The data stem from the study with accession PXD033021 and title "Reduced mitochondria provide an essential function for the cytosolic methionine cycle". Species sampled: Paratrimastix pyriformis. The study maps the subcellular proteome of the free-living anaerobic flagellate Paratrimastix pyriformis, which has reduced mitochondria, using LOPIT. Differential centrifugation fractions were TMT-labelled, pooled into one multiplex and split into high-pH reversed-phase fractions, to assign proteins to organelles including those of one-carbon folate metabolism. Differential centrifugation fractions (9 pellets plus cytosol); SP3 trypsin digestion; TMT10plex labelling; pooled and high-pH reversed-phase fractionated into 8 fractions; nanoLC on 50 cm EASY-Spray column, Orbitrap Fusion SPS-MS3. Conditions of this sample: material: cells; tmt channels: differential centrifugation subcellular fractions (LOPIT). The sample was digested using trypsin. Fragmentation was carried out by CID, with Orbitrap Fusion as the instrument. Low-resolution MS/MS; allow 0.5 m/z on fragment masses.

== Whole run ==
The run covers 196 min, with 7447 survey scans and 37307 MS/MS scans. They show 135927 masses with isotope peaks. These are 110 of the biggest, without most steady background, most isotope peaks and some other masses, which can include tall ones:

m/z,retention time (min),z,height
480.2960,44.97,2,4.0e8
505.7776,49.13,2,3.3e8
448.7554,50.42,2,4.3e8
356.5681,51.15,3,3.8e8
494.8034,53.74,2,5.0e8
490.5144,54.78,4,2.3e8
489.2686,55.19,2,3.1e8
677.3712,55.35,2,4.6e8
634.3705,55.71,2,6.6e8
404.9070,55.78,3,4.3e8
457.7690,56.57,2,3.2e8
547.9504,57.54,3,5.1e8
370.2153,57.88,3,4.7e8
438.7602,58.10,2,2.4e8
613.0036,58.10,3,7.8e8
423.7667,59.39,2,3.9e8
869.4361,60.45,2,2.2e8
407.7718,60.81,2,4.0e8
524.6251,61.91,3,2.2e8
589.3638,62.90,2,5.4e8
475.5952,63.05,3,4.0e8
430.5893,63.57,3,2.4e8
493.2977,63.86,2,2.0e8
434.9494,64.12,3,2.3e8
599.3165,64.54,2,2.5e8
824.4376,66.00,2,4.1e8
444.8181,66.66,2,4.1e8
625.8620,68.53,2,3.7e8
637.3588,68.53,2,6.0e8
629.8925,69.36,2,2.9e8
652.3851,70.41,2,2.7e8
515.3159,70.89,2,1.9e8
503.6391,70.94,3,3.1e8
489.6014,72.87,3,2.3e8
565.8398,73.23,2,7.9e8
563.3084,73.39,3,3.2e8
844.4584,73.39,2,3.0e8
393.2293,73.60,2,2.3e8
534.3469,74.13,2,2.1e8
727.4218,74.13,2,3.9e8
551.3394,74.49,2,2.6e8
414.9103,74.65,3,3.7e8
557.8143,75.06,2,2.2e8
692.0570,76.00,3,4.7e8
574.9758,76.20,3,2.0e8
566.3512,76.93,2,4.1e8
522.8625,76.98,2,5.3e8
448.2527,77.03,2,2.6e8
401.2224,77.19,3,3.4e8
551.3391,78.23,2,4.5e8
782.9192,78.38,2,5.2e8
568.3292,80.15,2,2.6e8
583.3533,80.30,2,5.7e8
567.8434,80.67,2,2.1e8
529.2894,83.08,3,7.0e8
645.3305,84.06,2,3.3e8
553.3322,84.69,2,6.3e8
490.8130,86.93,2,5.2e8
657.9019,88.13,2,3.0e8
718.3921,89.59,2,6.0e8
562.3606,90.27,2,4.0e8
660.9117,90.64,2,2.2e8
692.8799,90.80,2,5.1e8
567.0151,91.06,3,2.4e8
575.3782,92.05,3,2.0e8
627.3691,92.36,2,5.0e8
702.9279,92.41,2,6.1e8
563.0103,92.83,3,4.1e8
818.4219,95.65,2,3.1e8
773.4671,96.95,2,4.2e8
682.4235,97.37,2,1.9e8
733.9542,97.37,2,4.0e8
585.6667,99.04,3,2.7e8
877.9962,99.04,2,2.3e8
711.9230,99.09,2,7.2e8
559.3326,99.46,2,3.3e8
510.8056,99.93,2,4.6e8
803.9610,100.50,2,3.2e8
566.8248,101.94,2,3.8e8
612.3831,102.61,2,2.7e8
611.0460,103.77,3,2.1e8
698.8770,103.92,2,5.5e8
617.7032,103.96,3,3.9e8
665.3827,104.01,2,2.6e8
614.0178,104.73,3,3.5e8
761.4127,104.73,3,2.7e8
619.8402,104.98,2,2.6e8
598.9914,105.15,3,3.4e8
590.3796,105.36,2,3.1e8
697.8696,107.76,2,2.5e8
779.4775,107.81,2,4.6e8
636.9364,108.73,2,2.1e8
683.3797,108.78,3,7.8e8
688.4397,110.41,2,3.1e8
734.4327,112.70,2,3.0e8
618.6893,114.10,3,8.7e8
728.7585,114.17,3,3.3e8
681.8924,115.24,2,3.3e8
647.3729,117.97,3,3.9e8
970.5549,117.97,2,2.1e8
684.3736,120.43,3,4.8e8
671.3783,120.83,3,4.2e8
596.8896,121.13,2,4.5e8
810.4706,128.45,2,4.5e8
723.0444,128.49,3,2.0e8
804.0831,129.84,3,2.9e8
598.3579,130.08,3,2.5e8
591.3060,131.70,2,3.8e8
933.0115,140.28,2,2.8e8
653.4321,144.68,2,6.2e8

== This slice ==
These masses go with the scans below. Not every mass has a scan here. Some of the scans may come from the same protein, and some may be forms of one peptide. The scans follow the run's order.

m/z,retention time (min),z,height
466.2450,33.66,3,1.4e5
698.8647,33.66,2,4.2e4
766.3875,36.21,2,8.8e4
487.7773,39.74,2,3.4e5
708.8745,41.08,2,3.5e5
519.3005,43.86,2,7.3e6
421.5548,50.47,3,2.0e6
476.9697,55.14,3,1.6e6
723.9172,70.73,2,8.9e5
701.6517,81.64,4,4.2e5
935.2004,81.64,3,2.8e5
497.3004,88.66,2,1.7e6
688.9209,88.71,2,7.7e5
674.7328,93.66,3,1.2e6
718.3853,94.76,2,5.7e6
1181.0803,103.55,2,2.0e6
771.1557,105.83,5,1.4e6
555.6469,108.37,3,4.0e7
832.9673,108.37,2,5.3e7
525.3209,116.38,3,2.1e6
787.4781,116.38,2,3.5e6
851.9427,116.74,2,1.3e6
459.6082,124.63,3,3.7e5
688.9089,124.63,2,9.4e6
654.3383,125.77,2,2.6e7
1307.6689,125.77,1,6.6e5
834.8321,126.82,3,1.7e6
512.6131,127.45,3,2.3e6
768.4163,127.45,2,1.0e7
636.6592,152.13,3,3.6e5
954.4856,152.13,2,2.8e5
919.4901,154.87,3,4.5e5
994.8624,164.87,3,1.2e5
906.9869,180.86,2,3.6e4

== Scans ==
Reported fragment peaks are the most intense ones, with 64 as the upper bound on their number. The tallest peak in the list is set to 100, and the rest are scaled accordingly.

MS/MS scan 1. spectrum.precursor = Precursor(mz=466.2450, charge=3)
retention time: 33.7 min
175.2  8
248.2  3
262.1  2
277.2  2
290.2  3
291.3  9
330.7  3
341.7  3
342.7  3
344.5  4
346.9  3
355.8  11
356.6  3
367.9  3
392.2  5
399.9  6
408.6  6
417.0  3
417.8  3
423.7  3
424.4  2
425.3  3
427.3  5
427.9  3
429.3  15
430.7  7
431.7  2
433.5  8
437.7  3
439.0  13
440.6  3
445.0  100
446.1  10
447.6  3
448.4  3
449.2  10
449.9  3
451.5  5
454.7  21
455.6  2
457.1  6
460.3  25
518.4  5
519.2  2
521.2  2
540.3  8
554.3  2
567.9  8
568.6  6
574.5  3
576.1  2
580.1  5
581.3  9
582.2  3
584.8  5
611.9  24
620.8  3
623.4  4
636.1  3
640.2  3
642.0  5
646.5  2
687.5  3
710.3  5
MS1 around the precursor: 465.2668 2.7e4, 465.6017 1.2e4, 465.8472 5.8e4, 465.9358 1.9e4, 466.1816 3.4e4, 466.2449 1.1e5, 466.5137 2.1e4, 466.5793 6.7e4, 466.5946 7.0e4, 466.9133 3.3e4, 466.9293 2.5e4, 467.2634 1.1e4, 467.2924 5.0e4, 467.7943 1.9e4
Matched peaks:
y1 +R: 175.2
y2 +D: 290.2
y3 +H: 427.3
y4 +L: 540.3
b3 +[+229.1629]-TLH: 581.3
b3++: 291.3
b4++ +E: 355.8
b5++ +M[+15.9949]: 429.3
b8++ +LHD: 611.9
precursor-H2O+++: 460.3
b3 13C: 582.2
What it could be:
#1 [+229.1629]-TLHEM[+15.9949]LHDR [95%]
From: DNA-directed RNA polymerases I (PAPYR_2523, A0ABQ8UQG1)

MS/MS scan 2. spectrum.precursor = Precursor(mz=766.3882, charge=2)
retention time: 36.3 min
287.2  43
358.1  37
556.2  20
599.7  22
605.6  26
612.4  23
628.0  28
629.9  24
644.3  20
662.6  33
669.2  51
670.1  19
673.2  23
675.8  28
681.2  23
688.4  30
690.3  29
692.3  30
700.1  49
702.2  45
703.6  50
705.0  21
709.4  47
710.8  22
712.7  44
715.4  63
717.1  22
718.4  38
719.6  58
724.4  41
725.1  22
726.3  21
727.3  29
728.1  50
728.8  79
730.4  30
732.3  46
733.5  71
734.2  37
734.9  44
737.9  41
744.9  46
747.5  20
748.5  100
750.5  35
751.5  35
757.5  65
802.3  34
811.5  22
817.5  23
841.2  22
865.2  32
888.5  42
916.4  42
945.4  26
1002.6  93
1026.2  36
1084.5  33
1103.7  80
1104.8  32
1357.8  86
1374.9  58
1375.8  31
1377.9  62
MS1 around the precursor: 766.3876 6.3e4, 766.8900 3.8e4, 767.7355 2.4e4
Matched peaks:
y7: 673.2
y8 +G: 730.4
y9 +S: 817.5
y10 +A: 888.5
y11 +G: 945.4
y12 +G: 1002.6
y13 +T: 1103.7
b1 +[+229.1629]-G: 287.2
b2 +A: 358.1
b6: 644.3
b7 +A: 715.4
b8 +S: 802.3
b10 +GG: 916.4
b12 +PA: 1084.5
b15 +SAD: 1357.8
precursor-H2O++: 757.5
y13 13C: 1104.8
What it could be:
#1 [+229.1629]-GAATGGASGGPASADR [99%]
From: Uncharacterized protein (PAPYR_2432, A0ABQ8UUF1)

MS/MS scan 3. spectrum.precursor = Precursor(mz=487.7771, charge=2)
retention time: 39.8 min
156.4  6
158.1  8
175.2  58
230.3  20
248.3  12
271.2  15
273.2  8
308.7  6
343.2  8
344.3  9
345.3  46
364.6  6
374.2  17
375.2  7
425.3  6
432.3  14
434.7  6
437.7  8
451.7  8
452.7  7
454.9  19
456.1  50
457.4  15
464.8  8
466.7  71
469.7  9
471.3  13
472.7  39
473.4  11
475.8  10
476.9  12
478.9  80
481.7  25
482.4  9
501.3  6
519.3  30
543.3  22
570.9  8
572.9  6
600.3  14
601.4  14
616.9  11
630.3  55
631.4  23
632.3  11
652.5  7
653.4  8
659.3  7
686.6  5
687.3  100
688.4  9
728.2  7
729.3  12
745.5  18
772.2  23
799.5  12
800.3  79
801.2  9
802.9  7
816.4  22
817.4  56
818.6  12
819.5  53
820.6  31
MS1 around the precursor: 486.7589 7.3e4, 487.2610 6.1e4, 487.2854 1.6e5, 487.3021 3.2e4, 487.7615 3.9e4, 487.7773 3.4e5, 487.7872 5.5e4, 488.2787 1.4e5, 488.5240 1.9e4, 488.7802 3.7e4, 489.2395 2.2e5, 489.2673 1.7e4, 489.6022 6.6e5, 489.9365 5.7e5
Matched peaks:
y1 +R: 175.2
y4 +PAI: 456.1
y5 +S: 543.3
y6 +S: 630.3
b1 +[+229.1629]-D: 345.3
b2 +S: 432.3
b3 +S: 519.3
b5 +PA: 687.3
b6 +I: 800.3
y1-NH3: 158.1
y2-NH3: 271.2
b3-H2O: 501.3
a5: 659.3
precursor-H2O++: 478.9
y6 13C: 631.4
b5 13C: 688.4
b6 13C: 801.2
What it could be:
#1 [+229.1629]-DSSPAIR [75%]
#2 something unlisted [25%]
From: Uncharacterized protein (PAPYR_2432, A0ABQ8UUF1), if the peptide is right

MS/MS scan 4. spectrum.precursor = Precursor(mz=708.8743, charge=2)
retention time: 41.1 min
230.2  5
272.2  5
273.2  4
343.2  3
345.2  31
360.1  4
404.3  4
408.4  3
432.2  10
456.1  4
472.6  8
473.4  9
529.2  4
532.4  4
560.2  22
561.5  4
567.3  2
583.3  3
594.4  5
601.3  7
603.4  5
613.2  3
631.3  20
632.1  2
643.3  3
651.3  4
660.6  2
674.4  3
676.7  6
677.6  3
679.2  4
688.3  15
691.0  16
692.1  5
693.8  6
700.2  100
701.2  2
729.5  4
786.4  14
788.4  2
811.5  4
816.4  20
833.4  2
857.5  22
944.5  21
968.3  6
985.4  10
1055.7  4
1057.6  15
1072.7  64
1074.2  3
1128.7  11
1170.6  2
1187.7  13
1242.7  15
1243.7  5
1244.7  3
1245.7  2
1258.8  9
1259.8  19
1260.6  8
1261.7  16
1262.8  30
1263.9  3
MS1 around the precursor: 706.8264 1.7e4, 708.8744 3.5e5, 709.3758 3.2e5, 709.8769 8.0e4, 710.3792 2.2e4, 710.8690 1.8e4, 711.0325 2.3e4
Matched peaks:
y3 +ANR: 360.1
y4 +L: 473.4
y5 +Q: 601.3
y6 +Q: 729.5
y7 +G: 786.4
y8 +A: 857.5
y9 +Q: 985.4
y10 +S: 1072.7
b1 +[+229.1629]-D: 345.2
b2 +S: 432.2
b3 +Q: 560.2
b4 +A: 631.3
b5 +G: 688.3
b6 +Q: 816.4
b7 +Q: 944.5
b8 +L: 1057.6
b9 +A: 1128.7
b10 +N: 1242.7
y2-NH3: 272.2
y3-NH3: 343.2
y5-H2O: 583.3
a2: 404.3
a3: 532.4
a4: 603.4
a6: 788.4
precursor-H2O++: 700.2
b4 13C: 632.1
b10 13C: 1243.7
What it could be:
#1 [+229.1629]-DSQAGQQLANR [99%]
From: Hyaluronan/mRNA-binding protein domain-containing protein (PAPYR_10430, A0ABQ8U5Z8)

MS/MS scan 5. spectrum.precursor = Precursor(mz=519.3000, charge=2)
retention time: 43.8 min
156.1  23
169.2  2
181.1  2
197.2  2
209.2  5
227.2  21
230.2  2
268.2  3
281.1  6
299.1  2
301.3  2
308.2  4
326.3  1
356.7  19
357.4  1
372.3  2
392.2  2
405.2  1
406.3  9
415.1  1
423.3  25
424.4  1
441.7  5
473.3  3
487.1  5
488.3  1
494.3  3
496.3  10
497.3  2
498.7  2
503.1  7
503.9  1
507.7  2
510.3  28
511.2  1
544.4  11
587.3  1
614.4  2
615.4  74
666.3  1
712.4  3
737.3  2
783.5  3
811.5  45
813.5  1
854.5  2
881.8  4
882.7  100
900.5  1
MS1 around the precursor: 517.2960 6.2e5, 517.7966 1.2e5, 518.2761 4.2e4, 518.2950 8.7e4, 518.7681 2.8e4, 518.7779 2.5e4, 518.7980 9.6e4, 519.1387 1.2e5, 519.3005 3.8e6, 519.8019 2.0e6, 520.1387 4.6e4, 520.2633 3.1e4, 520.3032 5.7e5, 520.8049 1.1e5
Matched peaks:
y1 +H: 156.1
y2 +A: 227.2
y3 +V: 326.3
y4 +P: 423.3
y5 +A: 494.3
b1 +[+229.1629]-A: 301.3
b2 +A: 372.3
b3 +T: 473.3
b4 +A: 544.4
b5 +A: 615.4
b6 +P: 712.4
b7 +V: 811.5
b8 +A: 882.7
y2-H2O: 209.2
y3-H2O: 308.2
a7: 783.5
a8: 854.5
precursor-H2O++: 510.3
y4 13C: 424.4
What it could be:
#1 [+229.1629]-AATAAPVAH [99%]
From: Hyaluronan/mRNA-binding protein domain-containing protein (PAPYR_10430, A0ABQ8U5Z8)

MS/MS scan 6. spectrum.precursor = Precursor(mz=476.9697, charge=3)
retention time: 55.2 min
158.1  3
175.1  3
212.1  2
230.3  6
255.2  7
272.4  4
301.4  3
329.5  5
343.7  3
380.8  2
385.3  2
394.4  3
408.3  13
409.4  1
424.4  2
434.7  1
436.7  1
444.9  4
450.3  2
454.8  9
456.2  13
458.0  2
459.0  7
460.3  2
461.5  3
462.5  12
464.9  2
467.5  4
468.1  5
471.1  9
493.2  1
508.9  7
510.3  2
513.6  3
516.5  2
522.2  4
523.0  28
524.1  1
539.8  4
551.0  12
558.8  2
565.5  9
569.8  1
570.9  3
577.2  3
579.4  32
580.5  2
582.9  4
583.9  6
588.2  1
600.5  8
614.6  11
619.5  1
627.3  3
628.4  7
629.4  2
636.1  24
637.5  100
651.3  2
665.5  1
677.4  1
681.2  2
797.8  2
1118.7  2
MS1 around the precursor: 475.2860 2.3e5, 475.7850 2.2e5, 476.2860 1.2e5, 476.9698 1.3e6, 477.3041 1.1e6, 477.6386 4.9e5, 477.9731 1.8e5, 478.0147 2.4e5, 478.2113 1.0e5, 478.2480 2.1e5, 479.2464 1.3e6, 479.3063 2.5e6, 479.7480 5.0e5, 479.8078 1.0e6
Matched peaks:
y1 +R: 175.1
y5: 614.6
y7++ +K[+229.1629]E: 551.0
b3++ +[+229.1629]-VK[+229.1629]E: 408.3
b4++ +T: 459.0
b5++ +Q: 523.0
b6++ +L: 579.4
y1-NH3: 158.1
y2-NH3: 255.2
a1: 301.4
precursor-H2O+++: 471.1
What it could be:
#1 [+229.1629]-VK[+229.1629]ETQLPR [95%]
From: DNA-directed RNA polymerases I (PAPYR_2523, A0ABQ8UQG1)

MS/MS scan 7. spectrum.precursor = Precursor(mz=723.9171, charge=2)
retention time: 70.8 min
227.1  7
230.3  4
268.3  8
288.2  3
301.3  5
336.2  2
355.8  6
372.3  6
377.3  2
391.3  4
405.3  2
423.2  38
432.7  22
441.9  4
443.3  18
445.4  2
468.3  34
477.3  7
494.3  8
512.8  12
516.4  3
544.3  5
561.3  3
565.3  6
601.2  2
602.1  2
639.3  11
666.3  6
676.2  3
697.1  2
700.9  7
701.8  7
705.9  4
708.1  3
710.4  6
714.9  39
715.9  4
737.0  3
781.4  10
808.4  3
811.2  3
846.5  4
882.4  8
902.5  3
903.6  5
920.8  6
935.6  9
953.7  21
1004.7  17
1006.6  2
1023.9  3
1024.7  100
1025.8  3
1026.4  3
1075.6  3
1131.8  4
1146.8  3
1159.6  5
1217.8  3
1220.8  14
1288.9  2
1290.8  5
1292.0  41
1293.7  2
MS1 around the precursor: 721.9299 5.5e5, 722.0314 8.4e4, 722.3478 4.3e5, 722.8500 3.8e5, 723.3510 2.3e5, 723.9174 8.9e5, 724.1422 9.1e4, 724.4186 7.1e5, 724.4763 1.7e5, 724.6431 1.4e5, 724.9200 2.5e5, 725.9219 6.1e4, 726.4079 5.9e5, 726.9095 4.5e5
Against scan 5, the neutral mass is about 409.23 Da heavier. Recurring here: scan 5's b1, b2, y2, y4 and y5. Moved by the same mass: scan 5's b3 to 882.4 (b8 here), b4 to 953.7 (b9 here), b5 to 1024.7 (b10 here), b7 to 1220.8 (b12 here), b8 to 1292.0 (b13 here).
Matched peaks:
y2 +AH: 227.1
y4 +PV: 423.2
y5 +A: 494.3
y6 +A: 565.3
y7 +T: 666.3
y9 +AA: 808.4
y11 +PV: 1004.7
y12 +A: 1075.6
y13 +A: 1146.8
b1 +[+229.1629]-A: 301.3
b2 +A: 372.3
b3 +A: 443.3
b5 +PV: 639.3
b6 +A: 710.4
b7 +A: 781.4
b8 +T: 882.4
b9 +A: 953.7
b10 +A: 1024.7
b12 +PV: 1220.8
b13 +A: 1292.0
b9-H2O: 935.6
b10-H2O: 1006.6
precursor-H2O++: 714.9
b10 13C: 1025.8
What it could be:
#1 [+229.1629]-AAAPVAATAAPVAH [99%]
From: Hyaluronan/mRNA-binding protein domain-containing protein (PAPYR_10430, A0ABQ8U5Z8)

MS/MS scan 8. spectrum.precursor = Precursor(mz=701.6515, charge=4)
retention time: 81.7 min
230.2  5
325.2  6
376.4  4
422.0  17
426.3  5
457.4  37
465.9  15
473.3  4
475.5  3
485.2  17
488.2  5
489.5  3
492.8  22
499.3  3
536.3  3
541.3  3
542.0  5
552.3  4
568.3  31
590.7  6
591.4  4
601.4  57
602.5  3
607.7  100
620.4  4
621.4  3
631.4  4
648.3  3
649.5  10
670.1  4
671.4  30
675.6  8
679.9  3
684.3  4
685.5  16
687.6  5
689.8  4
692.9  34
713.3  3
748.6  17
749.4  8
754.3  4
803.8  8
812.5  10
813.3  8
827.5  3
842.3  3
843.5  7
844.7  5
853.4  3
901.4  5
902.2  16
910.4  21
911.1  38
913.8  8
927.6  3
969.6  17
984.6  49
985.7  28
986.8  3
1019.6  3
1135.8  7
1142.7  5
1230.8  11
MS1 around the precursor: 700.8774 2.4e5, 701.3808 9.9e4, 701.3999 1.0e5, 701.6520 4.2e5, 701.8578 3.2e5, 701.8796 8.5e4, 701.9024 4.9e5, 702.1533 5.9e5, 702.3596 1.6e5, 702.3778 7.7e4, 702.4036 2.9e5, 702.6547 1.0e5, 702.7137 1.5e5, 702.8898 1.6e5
Matched peaks:
y1 +K[+229.1629]: 376.4
y6: 843.5
y8++ +PK[+229.1629]: 649.5
y10++ +TP: 748.6
y11++ +Q: 812.5
y13++ +PV: 910.4
y13+++: 607.7
b4: 713.3
b5 +E: 842.3
b5++: 422.0
b6++ +A: 457.4
b7 +A: 984.6
b7++: 492.8
a4: 685.5
y7++ or y13-H2O+++: 601.4
y6 13C: 844.7
b7 13C: 985.7
What it could be:
#1 [+229.1629]-EEPQEAAPVQTPPK[+229.1629]PVAAEK[+229.1629] [99%]
From: Hyaluronan/mRNA-binding protein domain-containing protein (PAPYR_10430, A0ABQ8U5Z8)

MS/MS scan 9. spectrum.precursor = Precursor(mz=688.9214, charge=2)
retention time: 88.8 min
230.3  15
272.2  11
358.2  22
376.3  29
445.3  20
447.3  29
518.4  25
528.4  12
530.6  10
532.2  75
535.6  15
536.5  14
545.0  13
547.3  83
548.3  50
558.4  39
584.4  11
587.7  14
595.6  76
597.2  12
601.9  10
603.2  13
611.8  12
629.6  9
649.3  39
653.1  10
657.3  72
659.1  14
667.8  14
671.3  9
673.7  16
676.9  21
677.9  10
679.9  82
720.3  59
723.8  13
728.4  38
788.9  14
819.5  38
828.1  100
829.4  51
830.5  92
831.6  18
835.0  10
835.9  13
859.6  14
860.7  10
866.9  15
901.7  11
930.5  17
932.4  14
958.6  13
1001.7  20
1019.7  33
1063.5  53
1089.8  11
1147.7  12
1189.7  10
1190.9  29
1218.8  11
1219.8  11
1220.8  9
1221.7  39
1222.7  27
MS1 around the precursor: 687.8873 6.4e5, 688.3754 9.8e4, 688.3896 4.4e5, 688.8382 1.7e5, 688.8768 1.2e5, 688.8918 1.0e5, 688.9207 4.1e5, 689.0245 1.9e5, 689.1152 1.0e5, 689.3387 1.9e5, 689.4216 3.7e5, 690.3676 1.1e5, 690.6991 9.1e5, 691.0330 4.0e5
Matched peaks:
y1 +K[+229.1629]: 376.3
y2 +A: 447.3
y3 +A: 518.4
y4 +M: 649.3
y5 +A: 720.3
y6 +V: 819.5
y8 +SL: 1019.7
b1 +[+229.1629]-Q: 358.2
b2 +S: 445.3
b3 +L: 558.4
b4 +V: 657.3
b5 +A: 728.4
b6 +M: 859.6
b7 +A: 930.5
precursor-H2O++: 679.9
b6 13C: 860.7
What it could be:
#1 [+229.1629]-QSLVAMAAK[+229.1629] [99%]
From: DNA-directed RNA polymerases I (PAPYR_2523, A0ABQ8UQG1)

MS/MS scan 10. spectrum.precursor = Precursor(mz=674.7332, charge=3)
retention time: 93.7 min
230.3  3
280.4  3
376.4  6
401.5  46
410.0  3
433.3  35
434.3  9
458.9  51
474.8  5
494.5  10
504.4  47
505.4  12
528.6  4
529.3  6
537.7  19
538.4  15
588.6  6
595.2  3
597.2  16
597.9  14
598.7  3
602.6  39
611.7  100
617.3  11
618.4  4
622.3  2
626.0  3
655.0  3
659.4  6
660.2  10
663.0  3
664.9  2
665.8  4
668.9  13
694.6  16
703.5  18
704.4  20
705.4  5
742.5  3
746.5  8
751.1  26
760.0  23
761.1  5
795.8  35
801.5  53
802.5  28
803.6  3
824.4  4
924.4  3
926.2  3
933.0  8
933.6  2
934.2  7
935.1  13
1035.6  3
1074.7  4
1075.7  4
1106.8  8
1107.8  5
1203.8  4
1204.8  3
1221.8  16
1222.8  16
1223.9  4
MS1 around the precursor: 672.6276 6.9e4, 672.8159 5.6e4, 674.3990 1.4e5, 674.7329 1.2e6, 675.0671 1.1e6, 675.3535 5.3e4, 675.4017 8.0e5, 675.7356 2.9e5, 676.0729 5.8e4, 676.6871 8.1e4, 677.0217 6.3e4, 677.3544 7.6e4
Matched peaks:
y1 +K[+229.1629]: 376.4
y2 +G: 433.3
y3 +A: 504.4
y4 +L: 617.3
y5 +S: 704.4
y7++ +FP: 474.8
y8 +S: 1035.6
y9 +A: 1106.8
b4++: 458.9
b5++ +A: 494.5
b6 +S: 1074.7
b6++: 537.7
b9++ +FPS: 703.5
b10++ +L: 760.0
b11++ +A: 795.8
b9-H2O++: 694.6
b10-H2O++: 751.1
y6++ or b3++: 401.5
b7-H2O++ or y10-H2O++: 602.6
y10++ or b7++: 611.7
y6 or b3: 801.5
y10 or b7: 1221.8
y2 13C: 434.3
y3 13C: 505.4
y4 13C: 618.4
y5 13C: 705.4
y9 13C: 1107.8
What it could be:
#1 [+229.1629]-K[+229.1629]VDDASFPSLAGK[+229.1629] [99%]
From: Hyaluronan/mRNA-binding protein domain-containing protein (PAPYR_10430, A0ABQ8U5Z8)

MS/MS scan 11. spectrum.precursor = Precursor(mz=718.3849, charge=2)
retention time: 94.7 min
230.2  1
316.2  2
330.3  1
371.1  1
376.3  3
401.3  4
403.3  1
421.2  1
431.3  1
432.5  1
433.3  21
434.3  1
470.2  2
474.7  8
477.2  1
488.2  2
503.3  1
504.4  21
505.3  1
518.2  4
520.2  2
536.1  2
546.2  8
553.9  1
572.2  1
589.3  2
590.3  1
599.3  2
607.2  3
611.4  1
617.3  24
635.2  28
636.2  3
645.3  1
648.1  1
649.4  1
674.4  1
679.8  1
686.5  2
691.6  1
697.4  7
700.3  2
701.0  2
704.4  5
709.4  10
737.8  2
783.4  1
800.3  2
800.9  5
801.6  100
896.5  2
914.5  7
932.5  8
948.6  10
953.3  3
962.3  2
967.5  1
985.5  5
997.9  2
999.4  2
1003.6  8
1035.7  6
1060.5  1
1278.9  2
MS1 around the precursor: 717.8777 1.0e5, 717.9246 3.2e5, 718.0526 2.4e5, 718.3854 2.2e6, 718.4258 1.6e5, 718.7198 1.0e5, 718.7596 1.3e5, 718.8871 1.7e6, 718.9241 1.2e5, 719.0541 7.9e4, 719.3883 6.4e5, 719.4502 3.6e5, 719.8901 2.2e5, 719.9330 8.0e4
Against scan 10, the neutral mass is about 586.42 Da lighter. Recurring here: that scan's y1, y2, y3, y7++ and y8. Moved by the same mass: scan 10's b6 to 488.2 (b5 here).
Matched peaks:
y1 +K[+229.1629]: 376.3
y2 +G: 433.3
y3 +A: 504.4
y6 +PSL: 801.6
y7 +F: 948.6
y7++: 474.7
y8 +S: 1035.7
y8++: 518.2
b5: 488.2
b6 +F: 635.2
b9 +PSL: 932.5
b10 +A: 1003.6
b5-H2O: 470.2
b6-H2O: 617.3
b9-H2O: 914.5
b10-H2O: 985.5
a6: 607.2
precursor-H2O++: 709.4
y2 13C: 434.3
y3 13C: 505.3
b6 13C: 636.2
What it could be:
#1 VDDASFPSLAGK[+229.1629] [99%]
From: Hyaluronan/mRNA-binding protein domain-containing protein (PAPYR_10430, A0ABQ8U5Z8)

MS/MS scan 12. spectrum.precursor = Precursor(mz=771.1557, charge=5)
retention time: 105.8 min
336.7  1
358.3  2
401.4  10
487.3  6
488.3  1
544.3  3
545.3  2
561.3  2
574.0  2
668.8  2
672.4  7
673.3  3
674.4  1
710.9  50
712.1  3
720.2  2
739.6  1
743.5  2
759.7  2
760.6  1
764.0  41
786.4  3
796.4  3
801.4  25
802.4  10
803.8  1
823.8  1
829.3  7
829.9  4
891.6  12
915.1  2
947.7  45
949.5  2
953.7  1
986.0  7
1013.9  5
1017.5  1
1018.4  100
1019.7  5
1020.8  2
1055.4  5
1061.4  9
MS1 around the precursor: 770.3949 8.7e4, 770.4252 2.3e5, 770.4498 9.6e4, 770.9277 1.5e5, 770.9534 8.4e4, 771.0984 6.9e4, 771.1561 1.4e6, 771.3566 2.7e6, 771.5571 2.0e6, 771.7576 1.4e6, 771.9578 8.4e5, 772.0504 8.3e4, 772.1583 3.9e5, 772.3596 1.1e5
Matched peaks:
y17+++: 786.4
b3 +[+229.1629]-AGE: 487.3
b4 +G: 544.3
b5 +Q: 672.4
b6 +E: 801.4
b6++: 401.4
b3 13C: 488.3
b5 13C: 673.3
b6 13C: 802.4
What it could be:
#1 [+229.1629]-AGEGQEPDPAWEQAEELEHEEDEFYHGHK[+229.1629] [90%]
From: Hyaluronan/mRNA-binding protein domain-containing protein (PAPYR_10430, A0ABQ8U5Z8)

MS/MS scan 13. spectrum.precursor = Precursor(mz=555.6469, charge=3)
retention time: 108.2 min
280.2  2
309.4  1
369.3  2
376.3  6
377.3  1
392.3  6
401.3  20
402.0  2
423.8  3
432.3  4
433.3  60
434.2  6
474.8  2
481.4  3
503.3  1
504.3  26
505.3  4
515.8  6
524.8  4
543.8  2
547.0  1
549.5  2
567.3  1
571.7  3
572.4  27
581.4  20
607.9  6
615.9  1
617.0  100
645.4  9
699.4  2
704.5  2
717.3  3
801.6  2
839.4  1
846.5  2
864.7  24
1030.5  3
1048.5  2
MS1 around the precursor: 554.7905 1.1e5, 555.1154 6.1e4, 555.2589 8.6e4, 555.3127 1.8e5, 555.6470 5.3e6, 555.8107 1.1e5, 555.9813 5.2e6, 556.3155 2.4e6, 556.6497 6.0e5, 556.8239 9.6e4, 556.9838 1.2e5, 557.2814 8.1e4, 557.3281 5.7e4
Compared with scan 11, this peptide measures about 229.16 Da heavier. The peaks in common include scan 11's y1, y2, y3 and y6. Shifted by that mass: scan 11's b5 to 717.3, b6 to 864.7.
Matched peaks:
y1 +K[+229.1629]: 376.3
y2 +G: 433.3
y3 +A: 504.3
y5 +SL: 704.5
y6 +P: 801.6
y6++: 401.3
b5: 717.3
b6 +F: 864.7
b7++ +P: 481.4
b8 +S: 1048.5
b8++: 524.8
b9++ +L: 581.4
b10++ +A: 617.0
b11++ +G: 645.4
y6-H2O++: 392.3
b5-H2O: 699.4
b6-H2O: 846.5
b6-H2O++: 423.8
b8-H2O: 1030.5
b8-H2O++: 515.8
b9-H2O++: 572.4
b10-H2O++: 607.9
y1 13C: 377.3
y2 13C: 434.2
y3 13C: 505.3
What it could be:
#1 [+229.1629]-VDDASFPSLAGK[+229.1629] [99%]
From: Hyaluronan/mRNA-binding protein domain-containing protein (PAPYR_10430, A0ABQ8U5Z8)

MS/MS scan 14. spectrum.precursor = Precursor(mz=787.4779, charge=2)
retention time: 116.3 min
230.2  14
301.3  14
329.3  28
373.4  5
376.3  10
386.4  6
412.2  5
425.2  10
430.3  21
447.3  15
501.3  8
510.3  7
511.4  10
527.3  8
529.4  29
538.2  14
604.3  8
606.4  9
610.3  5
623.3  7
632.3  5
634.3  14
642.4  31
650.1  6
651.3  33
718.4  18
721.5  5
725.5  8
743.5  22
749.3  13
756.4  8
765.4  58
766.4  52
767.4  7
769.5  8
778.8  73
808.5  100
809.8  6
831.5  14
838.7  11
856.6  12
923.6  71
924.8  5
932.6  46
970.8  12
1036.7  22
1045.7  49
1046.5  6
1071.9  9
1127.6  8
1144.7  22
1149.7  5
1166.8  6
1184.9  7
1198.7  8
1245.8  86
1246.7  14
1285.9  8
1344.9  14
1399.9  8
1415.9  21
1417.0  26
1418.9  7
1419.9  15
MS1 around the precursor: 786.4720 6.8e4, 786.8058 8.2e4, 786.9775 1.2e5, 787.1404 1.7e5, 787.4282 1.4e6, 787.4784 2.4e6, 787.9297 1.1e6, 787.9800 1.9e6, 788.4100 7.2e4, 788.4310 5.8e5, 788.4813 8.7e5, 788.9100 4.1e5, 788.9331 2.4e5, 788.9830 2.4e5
Matched peaks:
y5: 604.3
y6 +N: 718.4
y7 +L: 831.5
y8 +T: 932.6
y9 +L: 1045.7
y10 +V: 1144.7
y11 +T: 1245.8
b1 +[+229.1629]-V: 329.3
b2 +T: 430.3
b3 +V: 529.4
b4 +L: 642.4
b5 +T: 743.5
b6 +L: 856.6
b9 +NTL: 1184.9
b10 +T: 1285.9
b11 +N: 1399.9
y10-NH3: 1127.6
b2-H2O: 412.2
b3-H2O: 511.4
b5-H2O: 725.5
b9-H2O: 1166.8
a1: 301.3
a3: 501.3
precursor-H2O++: 778.8
y9 13C: 1046.5
y11 13C: 1246.7
What it could be:
#1 [+229.1629]-VTVLTLNTLTNR [99%]
From: Right handed beta helix domain-containing protein (PAPYR_4269, A0ABQ8UK05)

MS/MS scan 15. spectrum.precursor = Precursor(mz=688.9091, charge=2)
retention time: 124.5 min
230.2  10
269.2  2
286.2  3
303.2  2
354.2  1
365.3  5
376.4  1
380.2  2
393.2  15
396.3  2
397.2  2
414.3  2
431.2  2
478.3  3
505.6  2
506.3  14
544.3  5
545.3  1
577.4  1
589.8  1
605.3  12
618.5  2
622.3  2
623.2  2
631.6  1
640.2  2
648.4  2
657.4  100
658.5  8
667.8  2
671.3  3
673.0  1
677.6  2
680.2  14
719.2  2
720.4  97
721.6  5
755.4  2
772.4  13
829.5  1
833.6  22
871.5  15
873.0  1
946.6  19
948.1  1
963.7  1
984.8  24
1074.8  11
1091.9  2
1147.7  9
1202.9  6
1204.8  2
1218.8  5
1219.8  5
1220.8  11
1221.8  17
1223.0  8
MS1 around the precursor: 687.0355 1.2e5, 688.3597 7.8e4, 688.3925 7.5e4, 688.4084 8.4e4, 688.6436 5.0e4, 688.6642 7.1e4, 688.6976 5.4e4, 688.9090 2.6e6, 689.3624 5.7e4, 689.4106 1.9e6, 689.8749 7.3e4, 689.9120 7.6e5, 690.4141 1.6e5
Matched peaks:
y2 +QR: 303.2
y3 +Q: 431.2
y4 +L: 544.3
y5 +L: 657.4
y6 +D: 772.4
y7 +V: 871.5
y8 +L: 984.8
b1 +[+229.1629]-Y: 393.2
b2 +L: 506.3
b3 +V: 605.3
b4 +D: 720.4
b5 +L: 833.6
b6 +L: 946.6
b7 +Q: 1074.8
b8 +Q: 1202.9
y2-NH3: 286.2
y3-NH3: 414.3
a1: 365.3
a2: 478.3
a3: 577.4
precursor-H2O++: 680.2
y4 13C: 545.3
y5 13C: 658.5
What it could be:
#1 [+229.1629]-YLVDLLQQR [99%]
From: Actin-related protein 2 (PAPYR_10373, A0ABQ8U604)

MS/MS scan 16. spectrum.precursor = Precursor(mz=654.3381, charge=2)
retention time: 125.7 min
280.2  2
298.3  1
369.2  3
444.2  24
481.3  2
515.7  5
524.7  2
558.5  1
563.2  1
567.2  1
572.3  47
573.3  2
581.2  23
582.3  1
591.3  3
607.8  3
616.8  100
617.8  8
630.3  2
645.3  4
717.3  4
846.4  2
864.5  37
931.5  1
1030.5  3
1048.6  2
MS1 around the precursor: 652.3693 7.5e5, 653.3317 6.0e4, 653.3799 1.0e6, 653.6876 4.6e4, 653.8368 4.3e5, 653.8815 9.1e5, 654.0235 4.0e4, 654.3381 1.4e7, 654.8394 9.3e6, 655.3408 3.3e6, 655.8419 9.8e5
Matched peaks:
y6: 591.3
y9 +DAS: 864.5
b5: 717.3
b8 +FPS: 1048.6
b8-H2O: 1030.5
y5 or b2: 444.2
precursor-H2O++: 645.3
What it could be:
#1 [+229.1629]-VDDASFPSLAG [99%]
From: Hyaluronan/mRNA-binding protein domain-containing protein (PAPYR_10430, A0ABQ8U5Z8)

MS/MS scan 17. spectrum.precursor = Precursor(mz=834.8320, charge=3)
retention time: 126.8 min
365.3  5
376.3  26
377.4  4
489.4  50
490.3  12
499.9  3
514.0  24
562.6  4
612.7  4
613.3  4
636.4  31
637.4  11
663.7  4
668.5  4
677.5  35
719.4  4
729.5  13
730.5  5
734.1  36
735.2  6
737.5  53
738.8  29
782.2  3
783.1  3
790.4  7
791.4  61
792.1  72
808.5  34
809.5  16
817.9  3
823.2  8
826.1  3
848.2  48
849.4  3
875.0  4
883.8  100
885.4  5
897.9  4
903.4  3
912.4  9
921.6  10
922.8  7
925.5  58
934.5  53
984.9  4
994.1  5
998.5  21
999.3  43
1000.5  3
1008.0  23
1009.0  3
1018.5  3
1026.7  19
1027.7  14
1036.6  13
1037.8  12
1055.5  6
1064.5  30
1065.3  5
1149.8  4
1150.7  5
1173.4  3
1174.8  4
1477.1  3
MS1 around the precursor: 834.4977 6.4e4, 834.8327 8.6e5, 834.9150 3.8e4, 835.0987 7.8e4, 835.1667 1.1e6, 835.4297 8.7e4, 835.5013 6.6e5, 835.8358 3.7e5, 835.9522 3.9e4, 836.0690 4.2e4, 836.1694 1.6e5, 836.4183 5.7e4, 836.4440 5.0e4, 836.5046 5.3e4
Matched peaks:
y1 +K[+229.1629]: 376.3
y2 +L: 489.4
y3 +F: 636.4
y4 +T: 737.5
y5 +A: 808.5
y6 +L: 921.6
y7 +D: 1036.6
y8 +L: 1149.8
y11++ +PTE: 738.8
b3 +[+229.1629]-K[+229.1629]AA: 729.5
b3++: 365.3
b6 +PAE: 1026.7
b6++: 514.0
b7++ +P: 562.6
b9++ +TE: 677.5
b10++ +L: 734.1
b11++ +D: 791.4
b12++ +L: 848.2
b13++ +A: 883.8
b14++ +T: 934.5
b15++ +F: 1008.0
b16++ +L: 1064.5
y4-H2O: 719.4
y7-H2O: 1018.5
b9-H2O++: 668.5
b15-H2O++: 998.5
y1 13C: 377.4
y2 13C: 490.3
y3 13C: 637.4
b3 13C: 730.5
y6 13C: 922.8
b6 13C: 1027.7
What it could be:
#1 [+229.1629]-K[+229.1629]AAPAEPTELDLATFLK[+229.1629] [99%]
From: Hyaluronan/mRNA-binding protein domain-containing protein (PAPYR_10430, A0ABQ8U5Z8)

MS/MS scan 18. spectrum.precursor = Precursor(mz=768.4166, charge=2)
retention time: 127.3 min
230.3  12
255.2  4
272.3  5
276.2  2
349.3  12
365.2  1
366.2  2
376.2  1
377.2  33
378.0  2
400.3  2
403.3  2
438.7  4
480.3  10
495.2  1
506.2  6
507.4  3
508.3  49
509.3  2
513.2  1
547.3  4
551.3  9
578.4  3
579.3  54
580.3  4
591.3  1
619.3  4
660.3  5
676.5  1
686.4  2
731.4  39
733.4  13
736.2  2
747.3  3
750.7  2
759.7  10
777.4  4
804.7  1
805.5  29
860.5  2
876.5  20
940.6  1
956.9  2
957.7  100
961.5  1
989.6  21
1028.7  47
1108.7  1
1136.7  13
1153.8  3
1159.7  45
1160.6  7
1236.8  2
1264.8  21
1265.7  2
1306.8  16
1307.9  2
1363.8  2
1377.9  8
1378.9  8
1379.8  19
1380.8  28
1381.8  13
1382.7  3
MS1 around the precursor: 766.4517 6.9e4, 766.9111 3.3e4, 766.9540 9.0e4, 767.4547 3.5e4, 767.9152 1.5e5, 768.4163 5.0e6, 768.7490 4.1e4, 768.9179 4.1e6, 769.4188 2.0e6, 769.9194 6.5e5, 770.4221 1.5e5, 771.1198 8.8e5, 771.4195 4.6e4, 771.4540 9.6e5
Matched peaks:
y2 +PR: 272.3
y3 +Q: 400.3
y4 +F: 547.3
y5 +L: 660.3
y6 +A: 731.4
y7 +E: 860.5
y8 +P: 957.7
y9 +A: 1028.7
y10 +M: 1159.7
b1 +[+229.1629]-F: 377.2
b2 +M: 508.3
b3 +A: 579.3
b5 +PE: 805.5
b6 +A: 876.5
b7 +L: 989.6
b8 +F: 1136.7
b9 +Q: 1264.8
y2-NH3: 255.2
a1: 349.3
a2: 480.3
a3: 551.3
a5: 777.4
precursor-H2O++: 759.7
b2 13C: 509.3
b3 13C: 580.3
y10 13C: 1160.6
b9 13C: 1265.7
What it could be:
#1 [+229.1629]-FMAPEALFQPR [99%]
From: Actin-related protein 2 (PAPYR_10373, A0ABQ8U604)

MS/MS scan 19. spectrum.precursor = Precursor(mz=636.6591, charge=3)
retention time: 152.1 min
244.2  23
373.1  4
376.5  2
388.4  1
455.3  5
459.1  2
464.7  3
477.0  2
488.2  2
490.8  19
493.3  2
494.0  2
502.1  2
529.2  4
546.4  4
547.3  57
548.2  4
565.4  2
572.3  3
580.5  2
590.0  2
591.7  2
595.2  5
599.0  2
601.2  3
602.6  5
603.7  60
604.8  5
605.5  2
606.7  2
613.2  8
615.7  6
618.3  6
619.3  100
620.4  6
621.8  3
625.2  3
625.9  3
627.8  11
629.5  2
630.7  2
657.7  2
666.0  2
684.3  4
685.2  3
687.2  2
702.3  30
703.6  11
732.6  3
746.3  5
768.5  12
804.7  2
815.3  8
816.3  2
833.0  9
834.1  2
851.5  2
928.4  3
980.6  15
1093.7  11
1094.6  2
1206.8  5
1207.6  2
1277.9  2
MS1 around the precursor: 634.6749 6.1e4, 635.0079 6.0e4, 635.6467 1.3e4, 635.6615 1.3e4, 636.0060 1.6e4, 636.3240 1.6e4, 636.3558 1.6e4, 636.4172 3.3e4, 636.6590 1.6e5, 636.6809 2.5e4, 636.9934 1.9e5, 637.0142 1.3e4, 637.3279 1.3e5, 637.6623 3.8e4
Matched peaks:
y2 +PQ: 244.2
y3 +E: 373.1
y6 +AEE: 702.3
y7 +L: 815.3
y8 +L: 928.4
b5: 746.3
b7 +YA: 980.6
b7++: 490.8
b8 +L: 1093.7
b8++: 547.3
b9 +L: 1206.8
b9++: 603.7
b11++ +AE: 703.6
b12++ +E: 768.5
b13++ +E: 833.0
y5-H2O: 613.2
y6-H2O: 684.3
y7 13C: 816.3
b8 13C: 1094.6
What it could be:
#1 [+229.1629]-IGTNMYALLAEEEPQ [99%]
From: Hyaluronan/mRNA-binding protein domain-containing protein (PAPYR_10430, A0ABQ8U5Z8)

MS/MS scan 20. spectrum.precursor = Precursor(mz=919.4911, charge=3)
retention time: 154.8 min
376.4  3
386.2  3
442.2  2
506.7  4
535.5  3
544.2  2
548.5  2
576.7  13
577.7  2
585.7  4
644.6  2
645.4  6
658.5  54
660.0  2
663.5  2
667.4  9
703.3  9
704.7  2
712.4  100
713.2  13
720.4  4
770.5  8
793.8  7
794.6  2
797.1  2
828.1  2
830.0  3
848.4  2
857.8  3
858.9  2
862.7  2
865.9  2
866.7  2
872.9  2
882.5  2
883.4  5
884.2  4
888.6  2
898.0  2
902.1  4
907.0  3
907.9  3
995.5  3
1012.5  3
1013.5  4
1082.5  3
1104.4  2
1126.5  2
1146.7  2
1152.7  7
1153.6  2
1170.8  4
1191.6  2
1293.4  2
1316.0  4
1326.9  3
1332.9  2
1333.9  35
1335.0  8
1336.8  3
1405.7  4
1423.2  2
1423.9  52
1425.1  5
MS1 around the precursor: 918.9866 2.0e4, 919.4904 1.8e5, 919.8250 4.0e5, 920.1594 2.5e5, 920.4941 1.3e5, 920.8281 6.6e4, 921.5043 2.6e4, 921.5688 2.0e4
Matched peaks: no ion series assigned
What it could be: unidentified

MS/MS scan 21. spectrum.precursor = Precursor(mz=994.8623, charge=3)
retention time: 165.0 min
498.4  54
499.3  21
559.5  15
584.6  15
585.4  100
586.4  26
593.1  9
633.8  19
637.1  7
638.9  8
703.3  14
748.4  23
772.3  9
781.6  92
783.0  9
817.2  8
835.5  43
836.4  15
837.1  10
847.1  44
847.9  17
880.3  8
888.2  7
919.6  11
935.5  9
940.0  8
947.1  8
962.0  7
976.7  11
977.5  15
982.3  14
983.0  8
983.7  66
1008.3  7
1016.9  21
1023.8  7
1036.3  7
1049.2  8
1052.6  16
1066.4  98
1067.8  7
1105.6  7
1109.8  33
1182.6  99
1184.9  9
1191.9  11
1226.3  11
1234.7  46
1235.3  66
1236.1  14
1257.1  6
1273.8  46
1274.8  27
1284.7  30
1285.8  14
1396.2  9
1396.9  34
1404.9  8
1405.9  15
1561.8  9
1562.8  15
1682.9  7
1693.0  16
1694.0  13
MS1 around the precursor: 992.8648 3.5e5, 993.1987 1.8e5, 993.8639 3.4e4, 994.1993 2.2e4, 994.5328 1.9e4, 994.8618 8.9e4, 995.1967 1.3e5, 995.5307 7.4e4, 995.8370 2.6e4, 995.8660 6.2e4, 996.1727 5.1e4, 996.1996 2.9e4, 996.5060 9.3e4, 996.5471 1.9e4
Matched peaks: no ion series assigned
What it could be: unassigned

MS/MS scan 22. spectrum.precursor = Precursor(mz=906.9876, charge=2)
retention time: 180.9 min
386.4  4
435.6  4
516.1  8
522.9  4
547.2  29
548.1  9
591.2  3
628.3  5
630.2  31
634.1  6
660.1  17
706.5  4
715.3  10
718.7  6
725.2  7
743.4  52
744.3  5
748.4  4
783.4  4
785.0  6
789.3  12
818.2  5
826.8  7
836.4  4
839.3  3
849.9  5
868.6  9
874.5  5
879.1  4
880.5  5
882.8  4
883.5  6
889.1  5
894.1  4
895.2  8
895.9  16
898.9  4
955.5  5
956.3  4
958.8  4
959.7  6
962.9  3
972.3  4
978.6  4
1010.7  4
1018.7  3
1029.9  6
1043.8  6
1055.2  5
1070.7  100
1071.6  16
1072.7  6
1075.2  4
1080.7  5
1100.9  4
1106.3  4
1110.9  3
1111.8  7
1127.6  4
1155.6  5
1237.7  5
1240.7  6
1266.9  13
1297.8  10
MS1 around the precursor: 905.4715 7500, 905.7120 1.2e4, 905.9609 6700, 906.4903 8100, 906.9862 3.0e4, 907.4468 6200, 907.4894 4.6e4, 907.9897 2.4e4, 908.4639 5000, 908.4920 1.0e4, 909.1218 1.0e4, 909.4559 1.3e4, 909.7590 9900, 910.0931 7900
Matched peaks: no ion series assigned
What it could be: none found

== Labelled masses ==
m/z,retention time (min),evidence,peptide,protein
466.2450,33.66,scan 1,[+229.1629]-TLHEM[+15.9949]LHDR,DNA-directed RNA polymerases I (A0ABQ8UQG1)
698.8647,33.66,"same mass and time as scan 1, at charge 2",[+229.1629]-TLHEM[+15.9949]LHDR,DNA-directed RNA polymerases I (A0ABQ8UQG1)
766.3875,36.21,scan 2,[+229.1629]-GAATGGASGGPASADR,Uncharacterized protein (A0ABQ8UUF1)
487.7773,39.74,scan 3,[+229.1629]-DSSPAIR (uncertain),"Uncharacterized protein (A0ABQ8UUF1), if the peptide is right"
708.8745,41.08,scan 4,[+229.1629]-DSQAGQQLANR,Hyaluronan/mRNA-binding protein domain-containing protein (A0ABQ8U5Z8)
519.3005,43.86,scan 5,[+229.1629]-AATAAPVAH,Hyaluronan/mRNA-binding protein domain-containing protein (A0ABQ8U5Z8)
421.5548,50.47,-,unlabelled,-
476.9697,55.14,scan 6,[+229.1629]-VK[+229.1629]ETQLPR,DNA-directed RNA polymerases I (A0ABQ8UQG1)
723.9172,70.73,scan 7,[+229.1629]-AAAPVAATAAPVAH,Hyaluronan/mRNA-binding protein domain-containing protein (A0ABQ8U5Z8)
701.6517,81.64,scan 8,[+229.1629]-EEPQEAAPVQTPPK[+229.1629]PVAAEK[+229.1629],Hyaluronan/mRNA-binding protein domain-containing protein (A0ABQ8U5Z8)
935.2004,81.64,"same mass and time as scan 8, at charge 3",[+229.1629]-EEPQEAAPVQTPPK[+229.1629]PVAAEK[+229.1629],Hyaluronan/mRNA-binding protein domain-containing protein (A0ABQ8U5Z8)
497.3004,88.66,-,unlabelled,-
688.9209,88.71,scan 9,[+229.1629]-QSLVAMAAK[+229.1629],DNA-directed RNA polymerases I (A0ABQ8UQG1)
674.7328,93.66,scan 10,[+229.1629]-K[+229.1629]VDDASFPSLAGK[+229.1629],Hyaluronan/mRNA-binding protein domain-containing protein (A0ABQ8U5Z8)
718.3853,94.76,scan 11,VDDASFPSLAGK[+229.1629],Hyaluronan/mRNA-binding protein domain-containing protein (A0ABQ8U5Z8)
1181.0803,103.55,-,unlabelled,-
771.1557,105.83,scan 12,[+229.1629]-AGEGQEPDPAWEQAEELEHEEDEFYHGHK[+229.1629],Hyaluronan/mRNA-binding protein domain-containing protein (A0ABQ8U5Z8)
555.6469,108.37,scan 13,[+229.1629]-VDDASFPSLAGK[+229.1629],Hyaluronan/mRNA-binding protein domain-containing protein (A0ABQ8U5Z8)
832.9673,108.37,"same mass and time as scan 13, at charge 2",[+229.1629]-VDDASFPSLAGK[+229.1629],Hyaluronan/mRNA-binding protein domain-containing protein (A0ABQ8U5Z8)
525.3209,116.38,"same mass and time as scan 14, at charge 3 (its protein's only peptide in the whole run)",[+229.1629]-VTVLTLNTLTNR,Right handed beta helix domain-containing protein (A0ABQ8UK05) (rests on one peptide)
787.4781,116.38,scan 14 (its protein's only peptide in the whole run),[+229.1629]-VTVLTLNTLTNR,Right handed beta helix domain-containing protein (A0ABQ8UK05) (rests on one peptide)
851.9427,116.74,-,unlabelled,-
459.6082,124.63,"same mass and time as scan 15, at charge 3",[+229.1629]-YLVDLLQQR,Actin-related protein 2 (A0ABQ8U604)
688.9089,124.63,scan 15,[+229.1629]-YLVDLLQQR,Actin-related protein 2 (A0ABQ8U604)
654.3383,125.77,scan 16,[+229.1629]-VDDASFPSLAG,Hyaluronan/mRNA-binding protein domain-containing protein (A0ABQ8U5Z8)
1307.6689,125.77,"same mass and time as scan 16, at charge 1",[+229.1629]-VDDASFPSLAG,Hyaluronan/mRNA-binding protein domain-containing protein (A0ABQ8U5Z8)
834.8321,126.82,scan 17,[+229.1629]-K[+229.1629]AAPAEPTELDLATFLK[+229.1629],Hyaluronan/mRNA-binding protein domain-containing protein (A0ABQ8U5Z8)
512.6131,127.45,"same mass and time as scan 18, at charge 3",[+229.1629]-FMAPEALFQPR,Actin-related protein 2 (A0ABQ8U604)
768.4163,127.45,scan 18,[+229.1629]-FMAPEALFQPR,Actin-related protein 2 (A0ABQ8U604)
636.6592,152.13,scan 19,[+229.1629]-IGTNMYALLAEEEPQ,Hyaluronan/mRNA-binding protein domain-containing protein (A0ABQ8U5Z8)
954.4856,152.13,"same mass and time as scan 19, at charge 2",[+229.1629]-IGTNMYALLAEEEPQ,Hyaluronan/mRNA-binding protein domain-containing protein (A0ABQ8U5Z8)
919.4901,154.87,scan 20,unlabelled,-
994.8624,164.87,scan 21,unlabelled,-
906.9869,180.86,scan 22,unlabelled,-

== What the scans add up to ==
- Scans 1, 6 and 9: 3 peptides of DNA-directed RNA polymerases I (PAPYR_2523, A0ABQ8UQG1). These scans cover residues 15-23, 110-118 and 145-152 of its 190 residues.
- Scans 4, 5, 7, 8, 10, 11, 12, 13, 16, 17 and 19: 10 peptides of Hyaluronan/mRNA-binding protein domain-containing protein (PAPYR_10430, A0ABQ8U5Z8). These scans cover residues 5-35, 131-147, 164-192, 217-227, 281-293 and 295-308 of its 308 residues.
- Scans 15 and 18: 2 peptides of Actin-related protein 2 (PAPYR_10373, A0ABQ8U604). These scans cover residues 204-212 and 271-281 of its 399 residues.